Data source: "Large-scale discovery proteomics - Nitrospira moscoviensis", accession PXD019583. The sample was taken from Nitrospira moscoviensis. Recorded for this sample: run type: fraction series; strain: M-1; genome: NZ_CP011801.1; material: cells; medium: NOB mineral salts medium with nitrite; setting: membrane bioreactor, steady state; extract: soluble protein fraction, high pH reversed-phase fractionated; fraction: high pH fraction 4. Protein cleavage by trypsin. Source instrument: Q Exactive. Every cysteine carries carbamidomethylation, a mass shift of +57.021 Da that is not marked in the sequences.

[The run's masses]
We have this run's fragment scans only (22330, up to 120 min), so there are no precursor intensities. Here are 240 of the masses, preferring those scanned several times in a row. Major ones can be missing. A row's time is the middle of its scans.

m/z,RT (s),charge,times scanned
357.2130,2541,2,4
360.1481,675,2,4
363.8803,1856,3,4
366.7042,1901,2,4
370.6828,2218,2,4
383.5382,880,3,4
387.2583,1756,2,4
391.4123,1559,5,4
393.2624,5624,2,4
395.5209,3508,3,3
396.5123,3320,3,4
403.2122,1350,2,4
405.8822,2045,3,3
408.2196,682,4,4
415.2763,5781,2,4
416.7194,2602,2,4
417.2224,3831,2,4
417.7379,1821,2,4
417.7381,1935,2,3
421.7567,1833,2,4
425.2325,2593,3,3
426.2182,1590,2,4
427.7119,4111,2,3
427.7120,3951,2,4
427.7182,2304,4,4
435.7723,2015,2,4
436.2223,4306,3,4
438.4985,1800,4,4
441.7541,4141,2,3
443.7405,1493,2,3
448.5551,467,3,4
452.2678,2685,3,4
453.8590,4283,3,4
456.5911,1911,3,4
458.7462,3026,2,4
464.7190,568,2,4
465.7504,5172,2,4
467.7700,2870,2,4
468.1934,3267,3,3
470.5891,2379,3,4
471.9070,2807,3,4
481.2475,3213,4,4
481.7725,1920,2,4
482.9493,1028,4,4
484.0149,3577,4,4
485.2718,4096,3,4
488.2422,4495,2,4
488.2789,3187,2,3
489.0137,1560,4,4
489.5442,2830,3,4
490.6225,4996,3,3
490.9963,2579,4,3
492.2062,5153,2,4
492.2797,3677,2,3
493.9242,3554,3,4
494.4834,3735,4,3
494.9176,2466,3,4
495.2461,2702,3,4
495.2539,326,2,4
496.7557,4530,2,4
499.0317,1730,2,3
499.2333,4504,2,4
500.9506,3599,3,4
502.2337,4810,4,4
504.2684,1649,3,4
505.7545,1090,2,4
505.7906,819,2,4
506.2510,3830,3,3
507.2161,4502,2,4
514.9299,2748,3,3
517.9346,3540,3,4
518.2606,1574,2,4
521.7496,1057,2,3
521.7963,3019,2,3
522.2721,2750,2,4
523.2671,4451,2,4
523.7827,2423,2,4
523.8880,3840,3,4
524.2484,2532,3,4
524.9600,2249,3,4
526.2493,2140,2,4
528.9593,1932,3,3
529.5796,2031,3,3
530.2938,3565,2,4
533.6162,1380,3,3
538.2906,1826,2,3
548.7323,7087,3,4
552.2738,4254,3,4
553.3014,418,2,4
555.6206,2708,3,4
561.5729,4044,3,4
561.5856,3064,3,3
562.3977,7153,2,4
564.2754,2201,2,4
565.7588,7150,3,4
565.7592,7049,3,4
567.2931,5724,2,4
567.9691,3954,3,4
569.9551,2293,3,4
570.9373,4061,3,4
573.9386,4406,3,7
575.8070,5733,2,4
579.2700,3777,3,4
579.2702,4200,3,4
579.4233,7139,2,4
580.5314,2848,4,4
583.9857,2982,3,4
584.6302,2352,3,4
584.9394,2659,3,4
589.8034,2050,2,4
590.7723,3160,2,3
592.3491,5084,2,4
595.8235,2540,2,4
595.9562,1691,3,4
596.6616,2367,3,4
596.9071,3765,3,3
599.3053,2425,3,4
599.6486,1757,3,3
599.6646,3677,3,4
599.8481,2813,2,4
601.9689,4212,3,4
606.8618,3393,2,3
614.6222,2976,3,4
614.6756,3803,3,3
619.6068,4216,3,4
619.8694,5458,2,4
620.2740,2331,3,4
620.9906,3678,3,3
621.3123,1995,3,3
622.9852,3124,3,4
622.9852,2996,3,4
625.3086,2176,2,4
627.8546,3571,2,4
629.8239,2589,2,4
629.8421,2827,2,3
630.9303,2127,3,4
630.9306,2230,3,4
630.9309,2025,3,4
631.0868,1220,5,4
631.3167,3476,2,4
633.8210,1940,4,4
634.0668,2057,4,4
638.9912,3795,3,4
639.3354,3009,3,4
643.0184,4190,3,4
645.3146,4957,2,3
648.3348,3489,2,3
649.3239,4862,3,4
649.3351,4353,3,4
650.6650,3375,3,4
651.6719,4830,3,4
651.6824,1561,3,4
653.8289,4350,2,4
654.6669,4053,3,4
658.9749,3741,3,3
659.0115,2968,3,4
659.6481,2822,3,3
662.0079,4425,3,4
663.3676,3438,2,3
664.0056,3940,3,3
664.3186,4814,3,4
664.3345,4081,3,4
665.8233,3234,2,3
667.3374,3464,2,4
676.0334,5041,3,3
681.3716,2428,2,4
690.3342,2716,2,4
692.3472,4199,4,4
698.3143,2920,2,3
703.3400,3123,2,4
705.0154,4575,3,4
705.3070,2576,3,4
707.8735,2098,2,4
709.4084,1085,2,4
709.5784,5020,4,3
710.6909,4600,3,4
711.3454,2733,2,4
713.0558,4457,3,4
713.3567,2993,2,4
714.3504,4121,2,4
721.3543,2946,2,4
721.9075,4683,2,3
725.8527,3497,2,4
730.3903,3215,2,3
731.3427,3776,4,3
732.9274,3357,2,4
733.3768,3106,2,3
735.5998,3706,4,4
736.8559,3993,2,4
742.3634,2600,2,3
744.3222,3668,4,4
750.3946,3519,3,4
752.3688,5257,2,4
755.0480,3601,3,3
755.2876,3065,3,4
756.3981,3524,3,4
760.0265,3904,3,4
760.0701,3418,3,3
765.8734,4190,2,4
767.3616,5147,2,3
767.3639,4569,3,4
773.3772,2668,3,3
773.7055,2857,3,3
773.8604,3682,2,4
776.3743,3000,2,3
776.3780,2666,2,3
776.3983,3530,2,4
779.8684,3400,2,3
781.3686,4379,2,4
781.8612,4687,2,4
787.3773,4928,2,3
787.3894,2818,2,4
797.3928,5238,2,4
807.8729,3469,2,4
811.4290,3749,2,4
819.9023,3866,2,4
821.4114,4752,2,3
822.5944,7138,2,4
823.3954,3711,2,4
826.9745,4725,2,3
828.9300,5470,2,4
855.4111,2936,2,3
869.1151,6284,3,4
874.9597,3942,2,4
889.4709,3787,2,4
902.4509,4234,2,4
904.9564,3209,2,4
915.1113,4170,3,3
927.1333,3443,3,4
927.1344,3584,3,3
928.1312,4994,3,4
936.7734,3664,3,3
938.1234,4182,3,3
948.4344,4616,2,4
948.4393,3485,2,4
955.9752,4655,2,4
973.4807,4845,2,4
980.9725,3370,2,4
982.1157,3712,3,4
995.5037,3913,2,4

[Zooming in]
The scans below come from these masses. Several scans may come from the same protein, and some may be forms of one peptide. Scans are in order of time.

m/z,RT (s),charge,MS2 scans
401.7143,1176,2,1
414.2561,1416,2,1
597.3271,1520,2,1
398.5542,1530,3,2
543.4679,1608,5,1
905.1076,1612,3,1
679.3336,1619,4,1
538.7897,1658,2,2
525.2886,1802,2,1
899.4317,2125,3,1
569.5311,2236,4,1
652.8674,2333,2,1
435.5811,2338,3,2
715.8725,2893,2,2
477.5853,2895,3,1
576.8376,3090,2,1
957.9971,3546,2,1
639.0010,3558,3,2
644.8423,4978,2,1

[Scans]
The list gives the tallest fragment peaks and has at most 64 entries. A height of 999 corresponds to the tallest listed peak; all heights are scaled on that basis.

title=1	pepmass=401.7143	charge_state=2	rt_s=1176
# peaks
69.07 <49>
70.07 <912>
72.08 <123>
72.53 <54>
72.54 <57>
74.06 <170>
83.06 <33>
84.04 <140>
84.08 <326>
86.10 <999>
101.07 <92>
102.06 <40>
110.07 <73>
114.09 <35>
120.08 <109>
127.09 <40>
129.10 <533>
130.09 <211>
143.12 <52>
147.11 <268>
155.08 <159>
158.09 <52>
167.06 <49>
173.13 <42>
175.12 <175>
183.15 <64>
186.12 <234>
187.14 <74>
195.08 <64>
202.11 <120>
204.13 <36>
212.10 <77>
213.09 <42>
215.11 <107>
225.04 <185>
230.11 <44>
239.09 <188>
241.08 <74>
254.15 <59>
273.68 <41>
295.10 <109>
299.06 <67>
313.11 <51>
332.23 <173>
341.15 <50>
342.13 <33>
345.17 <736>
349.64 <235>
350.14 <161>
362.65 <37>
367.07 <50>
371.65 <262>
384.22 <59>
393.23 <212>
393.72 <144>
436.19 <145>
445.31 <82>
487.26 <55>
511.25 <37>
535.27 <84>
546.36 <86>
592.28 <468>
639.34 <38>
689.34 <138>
Peak annotations:
70.07  P immonium
72.08  V immonium
74.06  T immonium
86.10  L/I immonium
127.09  int PG-CO
155.08  int PG
158.09  y1-NH3
175.12  y1
183.15  a2
254.15  int PGV
345.17  y6(2+)
436.19  y3
535.27  y4
592.28  y5
689.34  y6
Ranking: {"IPGVTCR": "98%"}

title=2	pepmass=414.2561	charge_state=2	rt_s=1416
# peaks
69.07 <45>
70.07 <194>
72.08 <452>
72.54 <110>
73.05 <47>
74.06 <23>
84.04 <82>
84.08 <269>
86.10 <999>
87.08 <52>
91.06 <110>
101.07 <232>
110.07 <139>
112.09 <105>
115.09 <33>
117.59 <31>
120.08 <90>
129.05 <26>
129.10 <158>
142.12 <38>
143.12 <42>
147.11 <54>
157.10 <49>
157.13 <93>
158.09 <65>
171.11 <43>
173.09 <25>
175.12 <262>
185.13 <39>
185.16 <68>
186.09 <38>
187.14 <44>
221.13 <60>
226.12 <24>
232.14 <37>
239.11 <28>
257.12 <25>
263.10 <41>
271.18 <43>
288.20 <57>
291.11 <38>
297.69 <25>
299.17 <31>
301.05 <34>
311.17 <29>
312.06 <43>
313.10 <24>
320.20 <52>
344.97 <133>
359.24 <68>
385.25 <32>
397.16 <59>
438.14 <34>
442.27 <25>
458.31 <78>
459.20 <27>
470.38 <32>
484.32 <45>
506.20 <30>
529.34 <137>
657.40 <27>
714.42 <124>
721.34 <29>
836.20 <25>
Peak annotations:
72.08  V immonium
84.04  Q-NH3 immonium
86.10  L/I immonium
101.07  Q immonium
112.09  R-NH3 immonium
143.12  a2
157.13  int AL-CO
158.09  y1-NH3
171.11  b2
175.12  y1
185.13  int AL
186.09  int GQ
257.12  int GQA
271.18  a3
288.20  y2
299.17  b3
359.24  y3
458.31  y4
529.34  y5
657.40  y6
714.42  y7
Ranking: {"IGQAVALR": "99%"}

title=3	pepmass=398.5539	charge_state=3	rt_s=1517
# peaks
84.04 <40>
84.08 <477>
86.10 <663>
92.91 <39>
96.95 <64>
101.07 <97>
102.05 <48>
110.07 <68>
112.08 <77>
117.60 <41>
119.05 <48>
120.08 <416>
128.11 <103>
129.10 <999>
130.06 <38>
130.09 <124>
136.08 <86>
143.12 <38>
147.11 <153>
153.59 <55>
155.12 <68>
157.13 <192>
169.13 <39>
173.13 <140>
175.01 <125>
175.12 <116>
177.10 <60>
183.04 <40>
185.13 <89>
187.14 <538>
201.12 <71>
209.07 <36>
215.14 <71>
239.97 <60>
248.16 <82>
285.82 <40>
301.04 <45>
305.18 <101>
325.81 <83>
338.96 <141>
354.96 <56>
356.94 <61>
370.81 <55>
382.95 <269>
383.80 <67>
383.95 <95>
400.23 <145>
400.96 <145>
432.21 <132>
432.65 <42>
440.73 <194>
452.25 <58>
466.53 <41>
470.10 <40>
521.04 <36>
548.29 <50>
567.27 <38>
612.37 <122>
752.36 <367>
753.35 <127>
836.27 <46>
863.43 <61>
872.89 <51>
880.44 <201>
Peak annotations:
84.04  E-H2O immonium
84.08  K-NH3 immonium
86.10  L/I immonium
102.05  E immonium
120.08  F immonium
129.10  y1-H2O
130.09  y1-NH3
147.11  y1
173.13  a2
201.12  b2
248.16  y2
305.18  y3
432.21  y8-NH3(2+)
440.73  y8(2+)
452.25  y4
752.36  y7
880.44  y8
Ranking: {"VTIKGENFGTK": "99%"}

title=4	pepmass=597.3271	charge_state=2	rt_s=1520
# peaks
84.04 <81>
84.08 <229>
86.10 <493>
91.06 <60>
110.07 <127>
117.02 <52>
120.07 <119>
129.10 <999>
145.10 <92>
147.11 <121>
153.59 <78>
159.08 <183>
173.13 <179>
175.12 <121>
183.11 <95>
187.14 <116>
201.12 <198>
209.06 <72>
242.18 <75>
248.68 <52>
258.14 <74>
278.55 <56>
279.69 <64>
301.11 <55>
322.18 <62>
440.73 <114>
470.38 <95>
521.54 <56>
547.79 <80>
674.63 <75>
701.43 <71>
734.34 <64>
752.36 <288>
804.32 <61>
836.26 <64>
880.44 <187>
Same neutral mass as scan 3, in a different charge state and at about the same time. Recurring here: scan 3's b2, y1, y7, y8 and y8(2+).
Peak annotations:
84.04  E-H2O immonium
84.08  K-NH3 immonium
86.10  L/I immonium
129.10  y1-H2O
147.11  y1
173.13  a2
183.11  b2-H2O
201.12  b2
301.11  int GEN
440.73  y8(2+)
547.79  y10(2+)
734.34  y7-H2O
752.36  y7
880.44  y8
Ranking: {"VTIKGENFGTK": "99%"}

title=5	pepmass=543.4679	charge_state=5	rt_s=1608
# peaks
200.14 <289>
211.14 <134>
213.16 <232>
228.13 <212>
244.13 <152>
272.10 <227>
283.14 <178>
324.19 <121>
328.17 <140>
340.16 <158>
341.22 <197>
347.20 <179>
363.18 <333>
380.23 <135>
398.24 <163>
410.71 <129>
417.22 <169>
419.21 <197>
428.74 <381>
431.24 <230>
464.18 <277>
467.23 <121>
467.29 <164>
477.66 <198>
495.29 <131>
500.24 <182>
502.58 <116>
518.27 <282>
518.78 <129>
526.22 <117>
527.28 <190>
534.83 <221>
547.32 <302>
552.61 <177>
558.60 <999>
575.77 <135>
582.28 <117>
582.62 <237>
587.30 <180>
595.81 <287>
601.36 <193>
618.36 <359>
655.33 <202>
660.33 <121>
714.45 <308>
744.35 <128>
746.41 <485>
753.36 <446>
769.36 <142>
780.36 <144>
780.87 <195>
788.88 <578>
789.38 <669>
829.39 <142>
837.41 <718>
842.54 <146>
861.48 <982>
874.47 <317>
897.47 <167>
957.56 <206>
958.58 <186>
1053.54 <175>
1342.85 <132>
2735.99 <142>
Peak annotations:
200.14  a2
228.13  b2
283.14  int PGQ
324.19  b3-NH3
328.17  y5(2+)
340.16  int GPGQ
341.22  b3
380.23  b4-H2O
398.24  b4
417.22  y3
467.29  a5
495.29  b5
502.58  y13(3+)
518.27  y4
527.28  y9(2+)
558.60  y15(3+)
582.28  y16(3+)
582.62  y16(3+)+i
587.30  y10-NH3(2+)
595.81  y10(2+)
655.33  y5
660.33  y11(2+)
744.35  y13-H2O(2+)
753.36  y13(2+)
769.36  y6
780.36  y14-NH3(2+)
780.87  y14-NH3(2+)+i
788.88  y14(2+)
789.38  y14(2+)+i
829.39  y24(3+)
837.41  y15(2+)
897.47  y7
1053.54  y9
Ranking: {"QVLGPGQGTMAPAGEEHGVKNHTNQR": "99%"}
Further peaks fit a co-eluting peptide: VLQQASLATR [z=2] - b2 213.16, y3 347.20, y5 547.32, y6 618.36, y7 746.41, y8 874.47

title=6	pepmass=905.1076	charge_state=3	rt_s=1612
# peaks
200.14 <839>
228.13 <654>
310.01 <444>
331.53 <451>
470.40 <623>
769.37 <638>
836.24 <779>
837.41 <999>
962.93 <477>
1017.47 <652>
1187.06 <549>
Same neutral mass as scan 5, in a different charge state and at about the same time. Shared peaks include that scan's b2, y6 and y15(2+).
Peak annotations:
200.14  a2
228.13  b2
769.37  y6
837.41  y15(2+)
1017.47  y19(2+)
1187.06  y23(2+)
Ranking: {"QVLGPGQGTMAPAGEEHGVKNHTNQR": "60%"}

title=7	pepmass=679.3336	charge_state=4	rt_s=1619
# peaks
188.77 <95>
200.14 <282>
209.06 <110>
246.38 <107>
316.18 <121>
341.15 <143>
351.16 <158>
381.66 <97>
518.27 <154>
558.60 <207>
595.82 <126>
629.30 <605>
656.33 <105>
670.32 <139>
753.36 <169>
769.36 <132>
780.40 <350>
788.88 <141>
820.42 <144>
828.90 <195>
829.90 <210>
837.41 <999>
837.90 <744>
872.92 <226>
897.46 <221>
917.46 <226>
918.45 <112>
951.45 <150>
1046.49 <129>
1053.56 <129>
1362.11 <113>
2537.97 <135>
Peak annotations:
200.14  a2
518.27  y4
558.60  y15(3+)
595.82  y10(2+)
753.36  y13(2+)
769.36  y6
788.88  y14(2+)
820.42  b9-H2O
828.90  y15-NH3(2+)
837.41  y15(2+)
872.92  y16(2+)
897.46  y7
951.45  b10-H2O
1053.56  y9
Ranking: {"QVLGPGQGTMAPAGEEHGVKNHTNQR as its M+1 isotope": "90%"}

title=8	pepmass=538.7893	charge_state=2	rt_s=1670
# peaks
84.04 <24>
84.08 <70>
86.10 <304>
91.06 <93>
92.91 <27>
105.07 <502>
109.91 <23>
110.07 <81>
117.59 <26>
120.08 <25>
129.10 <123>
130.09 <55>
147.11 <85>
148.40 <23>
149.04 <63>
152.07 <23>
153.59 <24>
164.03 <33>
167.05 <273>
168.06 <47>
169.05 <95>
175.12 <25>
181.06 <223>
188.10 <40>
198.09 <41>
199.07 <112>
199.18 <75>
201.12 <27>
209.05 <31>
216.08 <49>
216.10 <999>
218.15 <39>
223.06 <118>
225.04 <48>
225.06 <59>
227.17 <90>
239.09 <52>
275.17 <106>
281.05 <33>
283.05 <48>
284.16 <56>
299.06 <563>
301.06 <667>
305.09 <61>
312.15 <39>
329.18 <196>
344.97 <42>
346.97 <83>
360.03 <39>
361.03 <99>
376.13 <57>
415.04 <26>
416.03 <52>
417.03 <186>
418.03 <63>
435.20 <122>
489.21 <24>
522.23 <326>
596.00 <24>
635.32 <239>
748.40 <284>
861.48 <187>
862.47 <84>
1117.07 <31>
Peak annotations:
84.04  Q-NH3 immonium
84.08  K-NH3 immonium
86.10  L/I immonium
129.10  y1-H2O
130.09  y1-NH3
147.11  y1
188.10  a2
198.09  b2-H2O
199.07  b2-NH3
199.18  int IL-CO
201.12  y2-NH3
216.10  b2
218.15  y2
227.17  int IL
275.17  y3
305.09  int SCG
312.15  b3-NH3
329.18  b3
376.13  int SCGA
435.20  y4
522.23  y5
635.32  y6
748.40  y7
861.48  y8
Ranking: {"SQILISCGAK": "99%"}

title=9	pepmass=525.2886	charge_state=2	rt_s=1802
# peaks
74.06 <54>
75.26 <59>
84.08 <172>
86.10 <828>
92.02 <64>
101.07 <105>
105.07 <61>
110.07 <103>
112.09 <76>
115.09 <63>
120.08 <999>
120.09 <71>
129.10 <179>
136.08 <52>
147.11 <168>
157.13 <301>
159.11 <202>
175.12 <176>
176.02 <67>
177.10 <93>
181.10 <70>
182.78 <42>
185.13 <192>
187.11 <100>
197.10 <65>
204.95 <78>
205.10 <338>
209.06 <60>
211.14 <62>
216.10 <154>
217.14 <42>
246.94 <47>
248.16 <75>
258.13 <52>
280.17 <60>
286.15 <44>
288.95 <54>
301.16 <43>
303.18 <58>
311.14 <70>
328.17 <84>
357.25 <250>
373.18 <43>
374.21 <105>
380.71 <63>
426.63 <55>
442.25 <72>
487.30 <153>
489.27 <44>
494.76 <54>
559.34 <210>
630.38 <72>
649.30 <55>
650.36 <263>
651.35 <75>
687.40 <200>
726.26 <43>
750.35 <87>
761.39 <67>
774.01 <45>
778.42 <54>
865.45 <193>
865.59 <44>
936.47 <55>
Peak annotations:
86.10  L/I immonium
101.07  Q immonium
112.09  R-NH3 immonium
136.08  Y immonium
157.13  a2
175.12  y1
185.13  b2
286.15  y2-NH3
303.18  y2
374.21  y3
487.30  y4
650.36  y5
761.39  y6-NH3
778.42  y6
865.45  y7
936.47  y8
Ranking: {"LASQYLAQR": "99%"}

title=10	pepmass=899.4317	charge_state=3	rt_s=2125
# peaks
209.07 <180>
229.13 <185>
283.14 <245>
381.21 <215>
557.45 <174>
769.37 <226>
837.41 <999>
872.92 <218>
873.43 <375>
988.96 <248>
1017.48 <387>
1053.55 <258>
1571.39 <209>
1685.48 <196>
Compared with scan 5, this peptide measures about 17.03 Da lighter. Recurring here: scan 5's y6, y9 and y15(2+). Moved by the same mass: that scan's b4 to 381.21.
Peak annotations:
283.14  int PGQ
381.21  b4
769.37  y6
837.41  y15(2+)
872.92  y16(2+)
988.96  y18(2+)
1017.48  y19(2+)
1053.55  y9
Ranking: {"(pyro)-QVLGPGQGTMAPAGEEHGVKNHTNQR": "90%"}

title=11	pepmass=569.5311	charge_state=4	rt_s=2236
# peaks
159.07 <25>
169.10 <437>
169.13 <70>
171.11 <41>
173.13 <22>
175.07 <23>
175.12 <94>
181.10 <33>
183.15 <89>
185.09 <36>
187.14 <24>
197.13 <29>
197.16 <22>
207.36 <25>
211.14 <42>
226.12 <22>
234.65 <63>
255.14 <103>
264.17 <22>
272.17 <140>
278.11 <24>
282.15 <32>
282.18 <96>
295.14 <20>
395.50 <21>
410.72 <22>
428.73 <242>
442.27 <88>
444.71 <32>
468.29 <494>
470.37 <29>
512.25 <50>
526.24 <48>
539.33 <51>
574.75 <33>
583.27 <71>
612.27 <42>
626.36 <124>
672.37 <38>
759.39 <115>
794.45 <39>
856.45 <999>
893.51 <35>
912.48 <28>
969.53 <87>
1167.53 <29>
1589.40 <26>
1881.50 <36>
Peak annotations:
175.07  b2
175.12  y1
234.65  y4(2+)
255.14  y2-NH3
272.17  y2
444.71  b8(2+)
468.29  y4
526.24  b9(2+)
539.33  y5
574.75  b10-NH3(2+)
583.27  b10(2+)
612.27  b6
626.36  y6
912.48  y9
Ranking: {"SSGKHDIYYNPTTGQSAPVPR": "99%"}

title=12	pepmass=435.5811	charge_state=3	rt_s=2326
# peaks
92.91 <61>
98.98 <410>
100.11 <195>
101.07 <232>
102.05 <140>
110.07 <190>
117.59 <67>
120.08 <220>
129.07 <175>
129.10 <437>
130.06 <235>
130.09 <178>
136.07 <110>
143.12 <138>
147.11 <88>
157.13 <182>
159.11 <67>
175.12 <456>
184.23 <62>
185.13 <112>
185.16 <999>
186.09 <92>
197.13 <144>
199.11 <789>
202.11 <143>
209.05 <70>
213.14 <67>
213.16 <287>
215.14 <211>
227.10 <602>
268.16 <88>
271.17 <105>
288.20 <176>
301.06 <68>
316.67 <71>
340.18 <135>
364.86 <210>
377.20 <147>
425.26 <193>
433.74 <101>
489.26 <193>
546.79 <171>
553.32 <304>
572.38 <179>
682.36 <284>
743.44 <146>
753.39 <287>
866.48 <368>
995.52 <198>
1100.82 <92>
Peak annotations:
101.07  Q immonium
102.05  E immonium
110.07  H immonium
157.13  int LA-CO
175.12  y1
185.13  int LA
185.16  a2
197.13  int VP
199.11  int PE-CO
213.14  y3(2+)
213.16  b2
227.10  int PE
271.17  y2-NH3
288.20  y2
340.18  int PEL
364.86  y9(3+)
377.20  y6(2+)
425.26  y3
433.74  y7(2+)
489.26  y8-H2O(2+)
546.79  y9(2+)
553.32  y4
682.36  y5
753.39  y6
866.48  y7
995.52  y8
Ranking: {"IVPELAEQHIR": "99%"}

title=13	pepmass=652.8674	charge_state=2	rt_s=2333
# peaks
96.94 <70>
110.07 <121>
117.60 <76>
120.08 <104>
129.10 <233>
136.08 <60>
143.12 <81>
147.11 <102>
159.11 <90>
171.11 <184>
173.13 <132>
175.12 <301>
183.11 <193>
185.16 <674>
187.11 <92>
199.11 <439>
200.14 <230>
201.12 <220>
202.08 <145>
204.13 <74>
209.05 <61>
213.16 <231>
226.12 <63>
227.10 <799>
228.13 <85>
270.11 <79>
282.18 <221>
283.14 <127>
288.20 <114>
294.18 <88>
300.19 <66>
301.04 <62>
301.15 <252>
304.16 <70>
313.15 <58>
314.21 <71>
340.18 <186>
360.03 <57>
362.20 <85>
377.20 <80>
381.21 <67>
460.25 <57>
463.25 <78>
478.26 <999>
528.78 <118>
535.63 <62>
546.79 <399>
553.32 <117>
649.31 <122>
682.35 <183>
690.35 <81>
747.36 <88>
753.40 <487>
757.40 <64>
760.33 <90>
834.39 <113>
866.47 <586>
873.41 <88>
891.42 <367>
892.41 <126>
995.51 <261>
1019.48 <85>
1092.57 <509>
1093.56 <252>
The same neutral mass as scan 12, in a different charge state and at about the same time. Shared peaks include scan 12's y2, y4, y5, y6, y6(2+), y7, y8 and y9(2+).
Peak annotations:
110.07  H immonium
175.12  y1
185.16  a2
213.16  b2
288.20  y2
340.18  int PEL
377.20  y6(2+)
546.79  y9(2+)
553.32  y4
682.35  y5
753.40  y6
866.47  y7
995.51  y8
1092.57  y9
Ranking: {"IVPELAEQHIR": "99%"}
Further peaks fit a co-eluting peptide: VSNLGSGPDPSFK [z=2] - y1 147.11, b2 187.11, y2 294.18, b3 301.15, y3 381.21, y4 478.26, y7 747.36, y8 834.39

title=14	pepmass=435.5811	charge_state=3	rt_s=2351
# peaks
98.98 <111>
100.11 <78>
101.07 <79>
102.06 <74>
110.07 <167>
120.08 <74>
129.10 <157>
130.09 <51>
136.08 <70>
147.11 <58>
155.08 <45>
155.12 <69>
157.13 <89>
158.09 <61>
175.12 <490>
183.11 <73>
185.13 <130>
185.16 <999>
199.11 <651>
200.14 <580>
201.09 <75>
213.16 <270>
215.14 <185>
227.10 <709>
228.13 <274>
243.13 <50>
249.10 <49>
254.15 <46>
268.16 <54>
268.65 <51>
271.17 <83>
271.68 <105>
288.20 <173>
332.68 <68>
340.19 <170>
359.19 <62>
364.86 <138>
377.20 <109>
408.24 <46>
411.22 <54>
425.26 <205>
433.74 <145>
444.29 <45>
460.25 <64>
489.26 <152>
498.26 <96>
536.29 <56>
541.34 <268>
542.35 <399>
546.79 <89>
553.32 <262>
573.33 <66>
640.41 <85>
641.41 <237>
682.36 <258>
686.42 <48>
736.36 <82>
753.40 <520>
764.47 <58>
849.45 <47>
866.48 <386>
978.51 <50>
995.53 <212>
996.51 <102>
The same precursor as scan 12 and at about the same time. The peaks in common include scan 12's y5, y6, y6(2+), y7, y7(2+), y8, y9(2+) and y9(3+).
Peak annotations:
101.07  Q immonium
102.06  E immonium
110.07  H immonium
157.13  int LA-CO
158.09  y1-NH3
175.12  y1
185.13  int LA
185.16  a2
199.11  int PE-CO
201.09  int AE
213.16  b2
215.14  int EL-CO
227.10  int PE
243.13  int EL
268.65  y4-NH3(2+)
271.17  y2-NH3
288.20  y2
332.68  y5-H2O(2+)
340.19  int PEL
364.86  y9(3+)
377.20  y6(2+)
408.24  y3-NH3
411.22  int PELA
425.26  y3
433.74  y7(2+)
489.26  y8-H2O(2+)
498.26  y8(2+)
536.29  y4-NH3
546.79  y9(2+)
553.32  y4
682.36  y5
736.36  y6-NH3
753.40  y6
849.45  y7-NH3
866.48  y7
995.53  y8
Ranking: {"IVPELAEQHIR": "99%"}

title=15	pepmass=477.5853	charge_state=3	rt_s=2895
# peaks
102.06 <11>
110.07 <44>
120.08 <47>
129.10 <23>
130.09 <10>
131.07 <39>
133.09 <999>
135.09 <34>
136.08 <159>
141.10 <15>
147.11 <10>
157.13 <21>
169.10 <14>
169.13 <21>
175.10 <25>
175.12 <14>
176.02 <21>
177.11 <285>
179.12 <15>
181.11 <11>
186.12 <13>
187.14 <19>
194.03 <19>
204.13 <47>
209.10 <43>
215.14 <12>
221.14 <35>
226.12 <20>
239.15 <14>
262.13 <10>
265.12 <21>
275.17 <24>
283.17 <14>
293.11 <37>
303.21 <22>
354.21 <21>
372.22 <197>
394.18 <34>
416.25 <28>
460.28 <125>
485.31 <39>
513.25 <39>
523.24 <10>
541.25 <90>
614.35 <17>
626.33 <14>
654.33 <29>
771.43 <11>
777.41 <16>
Peak annotations:
102.06  E immonium
110.07  H immonium
120.08  F immonium
129.10  y1-H2O
130.09  y1-NH3
136.08  Y immonium
147.11  y1
181.11  a2
186.12  y2-H2O
204.13  y2
209.10  b2
226.12  int PAG
262.13  b3-H2O
275.17  y3
354.21  y4-H2O
372.22  y4
394.18  b5
485.31  y5
513.25  a6
523.24  b6-H2O
541.25  b6
614.35  y6
626.33  a7
654.33  b7
777.41  y7
Ranking: {"HAAGGFIYEIPAGK": "99%"}

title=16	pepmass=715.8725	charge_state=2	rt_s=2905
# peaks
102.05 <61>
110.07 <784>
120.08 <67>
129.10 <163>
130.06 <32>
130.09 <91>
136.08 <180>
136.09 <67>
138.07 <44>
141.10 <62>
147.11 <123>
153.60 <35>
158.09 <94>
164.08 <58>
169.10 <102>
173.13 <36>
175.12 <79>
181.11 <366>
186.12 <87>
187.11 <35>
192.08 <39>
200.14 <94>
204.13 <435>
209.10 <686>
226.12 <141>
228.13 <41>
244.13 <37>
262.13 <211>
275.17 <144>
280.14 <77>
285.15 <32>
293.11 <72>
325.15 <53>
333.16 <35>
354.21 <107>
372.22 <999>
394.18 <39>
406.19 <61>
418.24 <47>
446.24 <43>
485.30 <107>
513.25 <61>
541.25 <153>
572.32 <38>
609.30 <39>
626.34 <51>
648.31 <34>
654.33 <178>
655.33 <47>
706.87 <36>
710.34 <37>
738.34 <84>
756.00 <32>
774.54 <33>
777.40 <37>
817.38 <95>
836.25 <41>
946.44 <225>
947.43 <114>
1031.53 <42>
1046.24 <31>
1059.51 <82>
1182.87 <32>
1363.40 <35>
The same neutral mass as scan 15, in a different charge state and at about the same time. Recurring here: that scan's b6, b7, y1, y2, y3, y4, y5 and y7.
Peak annotations:
102.05  E immonium
110.07  H immonium
120.08  F immonium
129.10  y1-H2O
130.09  y1-NH3
136.08  Y immonium
141.10  int PA-CO
147.11  y1
169.10  int PA
181.11  a2
186.12  y2-H2O
187.11  y2-NH3
204.13  y2
209.10  b2
226.12  int PAG
262.13  b3-H2O
275.17  y3
280.14  b3
293.11  int YE
333.16  int AGGF
354.21  y4-H2O
372.22  y4
394.18  b5
406.19  int IYE
485.30  y5
513.25  a6
541.25  b6
626.34  a7
654.33  b7
706.87  precursor-H2O(2+)
777.40  y7
817.38  b8
946.44  b9
1031.53  a10
1059.51  b10
Ranking: {"HAAGGFIYEIPAGK": "99%"}

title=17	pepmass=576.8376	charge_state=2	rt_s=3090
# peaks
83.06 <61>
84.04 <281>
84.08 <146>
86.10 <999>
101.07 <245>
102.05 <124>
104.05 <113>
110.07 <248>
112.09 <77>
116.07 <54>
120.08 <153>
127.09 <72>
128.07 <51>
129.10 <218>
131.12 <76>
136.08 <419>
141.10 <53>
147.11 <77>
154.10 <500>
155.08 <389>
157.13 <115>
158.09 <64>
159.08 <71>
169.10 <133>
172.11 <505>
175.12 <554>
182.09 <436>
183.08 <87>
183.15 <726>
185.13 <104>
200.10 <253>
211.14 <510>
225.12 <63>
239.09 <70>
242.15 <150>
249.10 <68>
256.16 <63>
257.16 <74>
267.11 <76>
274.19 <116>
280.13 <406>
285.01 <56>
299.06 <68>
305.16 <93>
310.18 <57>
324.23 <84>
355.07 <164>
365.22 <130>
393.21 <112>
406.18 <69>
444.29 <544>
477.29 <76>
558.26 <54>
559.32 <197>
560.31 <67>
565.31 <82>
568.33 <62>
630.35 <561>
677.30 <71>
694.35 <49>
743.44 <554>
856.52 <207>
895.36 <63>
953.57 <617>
Peak annotations:
84.04  Q-NH3 immonium
86.10  L/I immonium
101.07  a1
112.09  R-NH3 immonium
141.10  int AP-CO
157.13  int LA-CO
158.09  y1-NH3
169.10  int AP
172.11  a2
175.12  y1
182.09  b2-H2O
183.08  b2-NH3
183.15  int PL-CO
185.13  int LA
200.10  b2
211.14  int PL
257.16  y2-NH3
274.19  y2
280.13  b3-NH3
324.23  int PLL
393.21  b4-NH3
444.29  y4
477.29  y9(2+)
559.32  y5
630.35  y6
743.44  y7
856.52  y8
953.57  y9
Ranking: {"QAPLLADGIVR": "99%"}

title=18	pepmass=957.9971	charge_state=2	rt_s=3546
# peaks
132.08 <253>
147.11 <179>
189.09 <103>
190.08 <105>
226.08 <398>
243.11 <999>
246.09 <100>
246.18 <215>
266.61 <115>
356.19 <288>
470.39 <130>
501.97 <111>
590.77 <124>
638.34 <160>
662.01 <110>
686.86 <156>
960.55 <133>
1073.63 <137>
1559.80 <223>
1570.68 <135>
Peak annotations:
147.11  y1
226.08  b2-NH3
243.11  b2
246.09  int NM
246.18  y2
356.19  b3
960.55  y8
1073.63  y9
1559.80  y14
Ranking: {"NQLGENADLLKENMVVK": "90%"}

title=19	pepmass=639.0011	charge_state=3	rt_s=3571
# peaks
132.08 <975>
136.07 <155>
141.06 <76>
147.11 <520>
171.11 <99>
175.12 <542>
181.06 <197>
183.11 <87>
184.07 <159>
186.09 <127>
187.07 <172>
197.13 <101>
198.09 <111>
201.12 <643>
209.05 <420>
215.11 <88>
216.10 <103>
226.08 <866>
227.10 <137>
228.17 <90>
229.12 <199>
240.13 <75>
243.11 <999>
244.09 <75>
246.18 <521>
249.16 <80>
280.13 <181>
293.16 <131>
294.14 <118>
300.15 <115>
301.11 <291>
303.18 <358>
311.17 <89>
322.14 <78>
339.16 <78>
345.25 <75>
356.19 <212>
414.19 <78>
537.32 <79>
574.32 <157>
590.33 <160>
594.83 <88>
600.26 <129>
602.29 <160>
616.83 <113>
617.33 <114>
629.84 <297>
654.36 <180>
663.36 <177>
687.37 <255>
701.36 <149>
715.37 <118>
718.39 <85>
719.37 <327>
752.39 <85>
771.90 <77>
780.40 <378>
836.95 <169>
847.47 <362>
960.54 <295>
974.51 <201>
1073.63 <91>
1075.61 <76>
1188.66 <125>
The same neutral mass as scan 18, in a different charge state and at about the same time. Recurring here: that scan's b2, b3, y1, y2, y8 and y9.
Peak annotations:
147.11  y1
171.11  int LG
186.09  int NA
187.07  int GE
201.12  int DL-CO
215.11  a2
216.10  int EN-CO
226.08  b2-NH3
228.17  y2-H2O
229.12  int DL
243.11  b2
244.09  int EN
246.18  y2
300.15  int LGE
301.11  int GEN
339.16  b3-NH3
345.25  y3
356.19  b3
414.19  int LGEN
537.32  y9(2+)
590.33  y5
594.83  y10(2+)
687.37  y12(2+)
701.36  y6-H2O
719.37  y6
780.40  y14(2+)
836.95  y15(2+)
847.47  y7
960.54  y8
1073.63  y9
1188.66  y10
Ranking: {"NQLGENADLLKENMVVK": "99%"}

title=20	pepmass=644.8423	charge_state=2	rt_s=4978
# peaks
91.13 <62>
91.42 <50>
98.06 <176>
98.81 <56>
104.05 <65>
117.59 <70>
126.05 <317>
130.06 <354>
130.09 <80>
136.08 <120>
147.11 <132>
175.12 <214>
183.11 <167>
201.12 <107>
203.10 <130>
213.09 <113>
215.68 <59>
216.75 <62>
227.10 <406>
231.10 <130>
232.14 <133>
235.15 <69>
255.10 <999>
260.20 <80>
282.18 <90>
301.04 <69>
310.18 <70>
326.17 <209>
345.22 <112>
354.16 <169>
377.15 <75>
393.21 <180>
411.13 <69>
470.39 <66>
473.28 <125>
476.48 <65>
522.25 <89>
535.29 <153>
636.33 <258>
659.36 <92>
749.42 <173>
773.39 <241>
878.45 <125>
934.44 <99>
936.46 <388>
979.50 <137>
Peak annotations:
104.05  M immonium
130.09  y1-NH3
147.11  y1
183.11  a2
260.20  y2
282.18  a3
310.18  b3
377.15  int TGSM
393.21  b4-H2O
522.25  b5-H2O
535.29  y5
636.33  y6
749.42  y7
878.45  y8
979.50  y9
Ranking: {"(pyro)-QVVTELTGSMIK": "99%"}

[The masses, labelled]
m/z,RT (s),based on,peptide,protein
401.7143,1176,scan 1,IPGVTCR,aspC
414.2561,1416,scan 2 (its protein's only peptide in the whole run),IGQAVALR,tiaE (rests on one peptide)
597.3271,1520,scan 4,VTIKGENFGTK,IPT/TIG domain-containing protein (A0A0K2G998)
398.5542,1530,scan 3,VTIKGENFGTK,IPT/TIG domain-containing protein (A0A0K2G998)
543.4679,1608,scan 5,QVLGPGQGTMAPAGEEHGVKNHTNQR,Cupin type-2 domain-containing protein (A0A0K2GFA1)
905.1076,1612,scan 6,QVLGPGQGTMAPAGEEHGVKNHTNQR (uncertain),"Cupin type-2 domain-containing protein (A0A0K2GFA1), if the peptide is right"
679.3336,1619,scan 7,QVLGPGQGTMAPAGEEHGVKNHTNQR as its M+1 isotope,Cupin type-2 domain-containing protein (A0A0K2GFA1)
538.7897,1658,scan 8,SQILISCGAK,aspC
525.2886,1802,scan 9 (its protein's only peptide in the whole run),LASQYLAQR,UPF0102 protein NITMOv2_3562 (A0A0K2GGJ5) (rests on one peptide)
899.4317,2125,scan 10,(pyro)-QVLGPGQGTMAPAGEEHGVKNHTNQR,Cupin type-2 domain-containing protein (A0A0K2GFA1)
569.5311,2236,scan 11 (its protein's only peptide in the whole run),SSGKHDIYYNPTTGQSAPVPR,YcfA family protein (A0A0K2GCT3) (rests on one peptide)
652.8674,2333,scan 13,IVPELAEQHIR,"Putative Response regulator, CheY like (Modular protein) (A0A0K2GE55)"
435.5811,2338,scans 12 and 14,IVPELAEQHIR,"Putative Response regulator, CheY like (Modular protein) (A0A0K2GE55)"
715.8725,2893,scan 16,HAAGGFIYEIPAGK,nudF
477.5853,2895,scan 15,HAAGGFIYEIPAGK,nudF
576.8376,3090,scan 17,QAPLLADGIVR,"Putative Response regulator, CheY like (Modular protein) (A0A0K2GE55)"
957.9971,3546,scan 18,NQLGENADLLKENMVVK,efp
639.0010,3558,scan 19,NQLGENADLLKENMVVK,efp
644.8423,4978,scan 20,(pyro)-QVVTELTGSMIK,"Putative Response regulator, CheY like (Modular protein) (A0A0K2GE55)"

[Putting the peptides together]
- Scans 1 and 8: 2 peptides of Aminotransferase (aspC, A0A0K2GBZ8). These scans cover residues 91-100 and 310-316 of its 398 residues.
- Scans 12, 13, 14, 17 and 20: 3 peptides of Putative Response regulator, CheY like (Modular protein) (NITMOv2_2469, A0A0K2GE55). These scans cover residues 275-286, 331-341 and 355-365 of its 382 residues.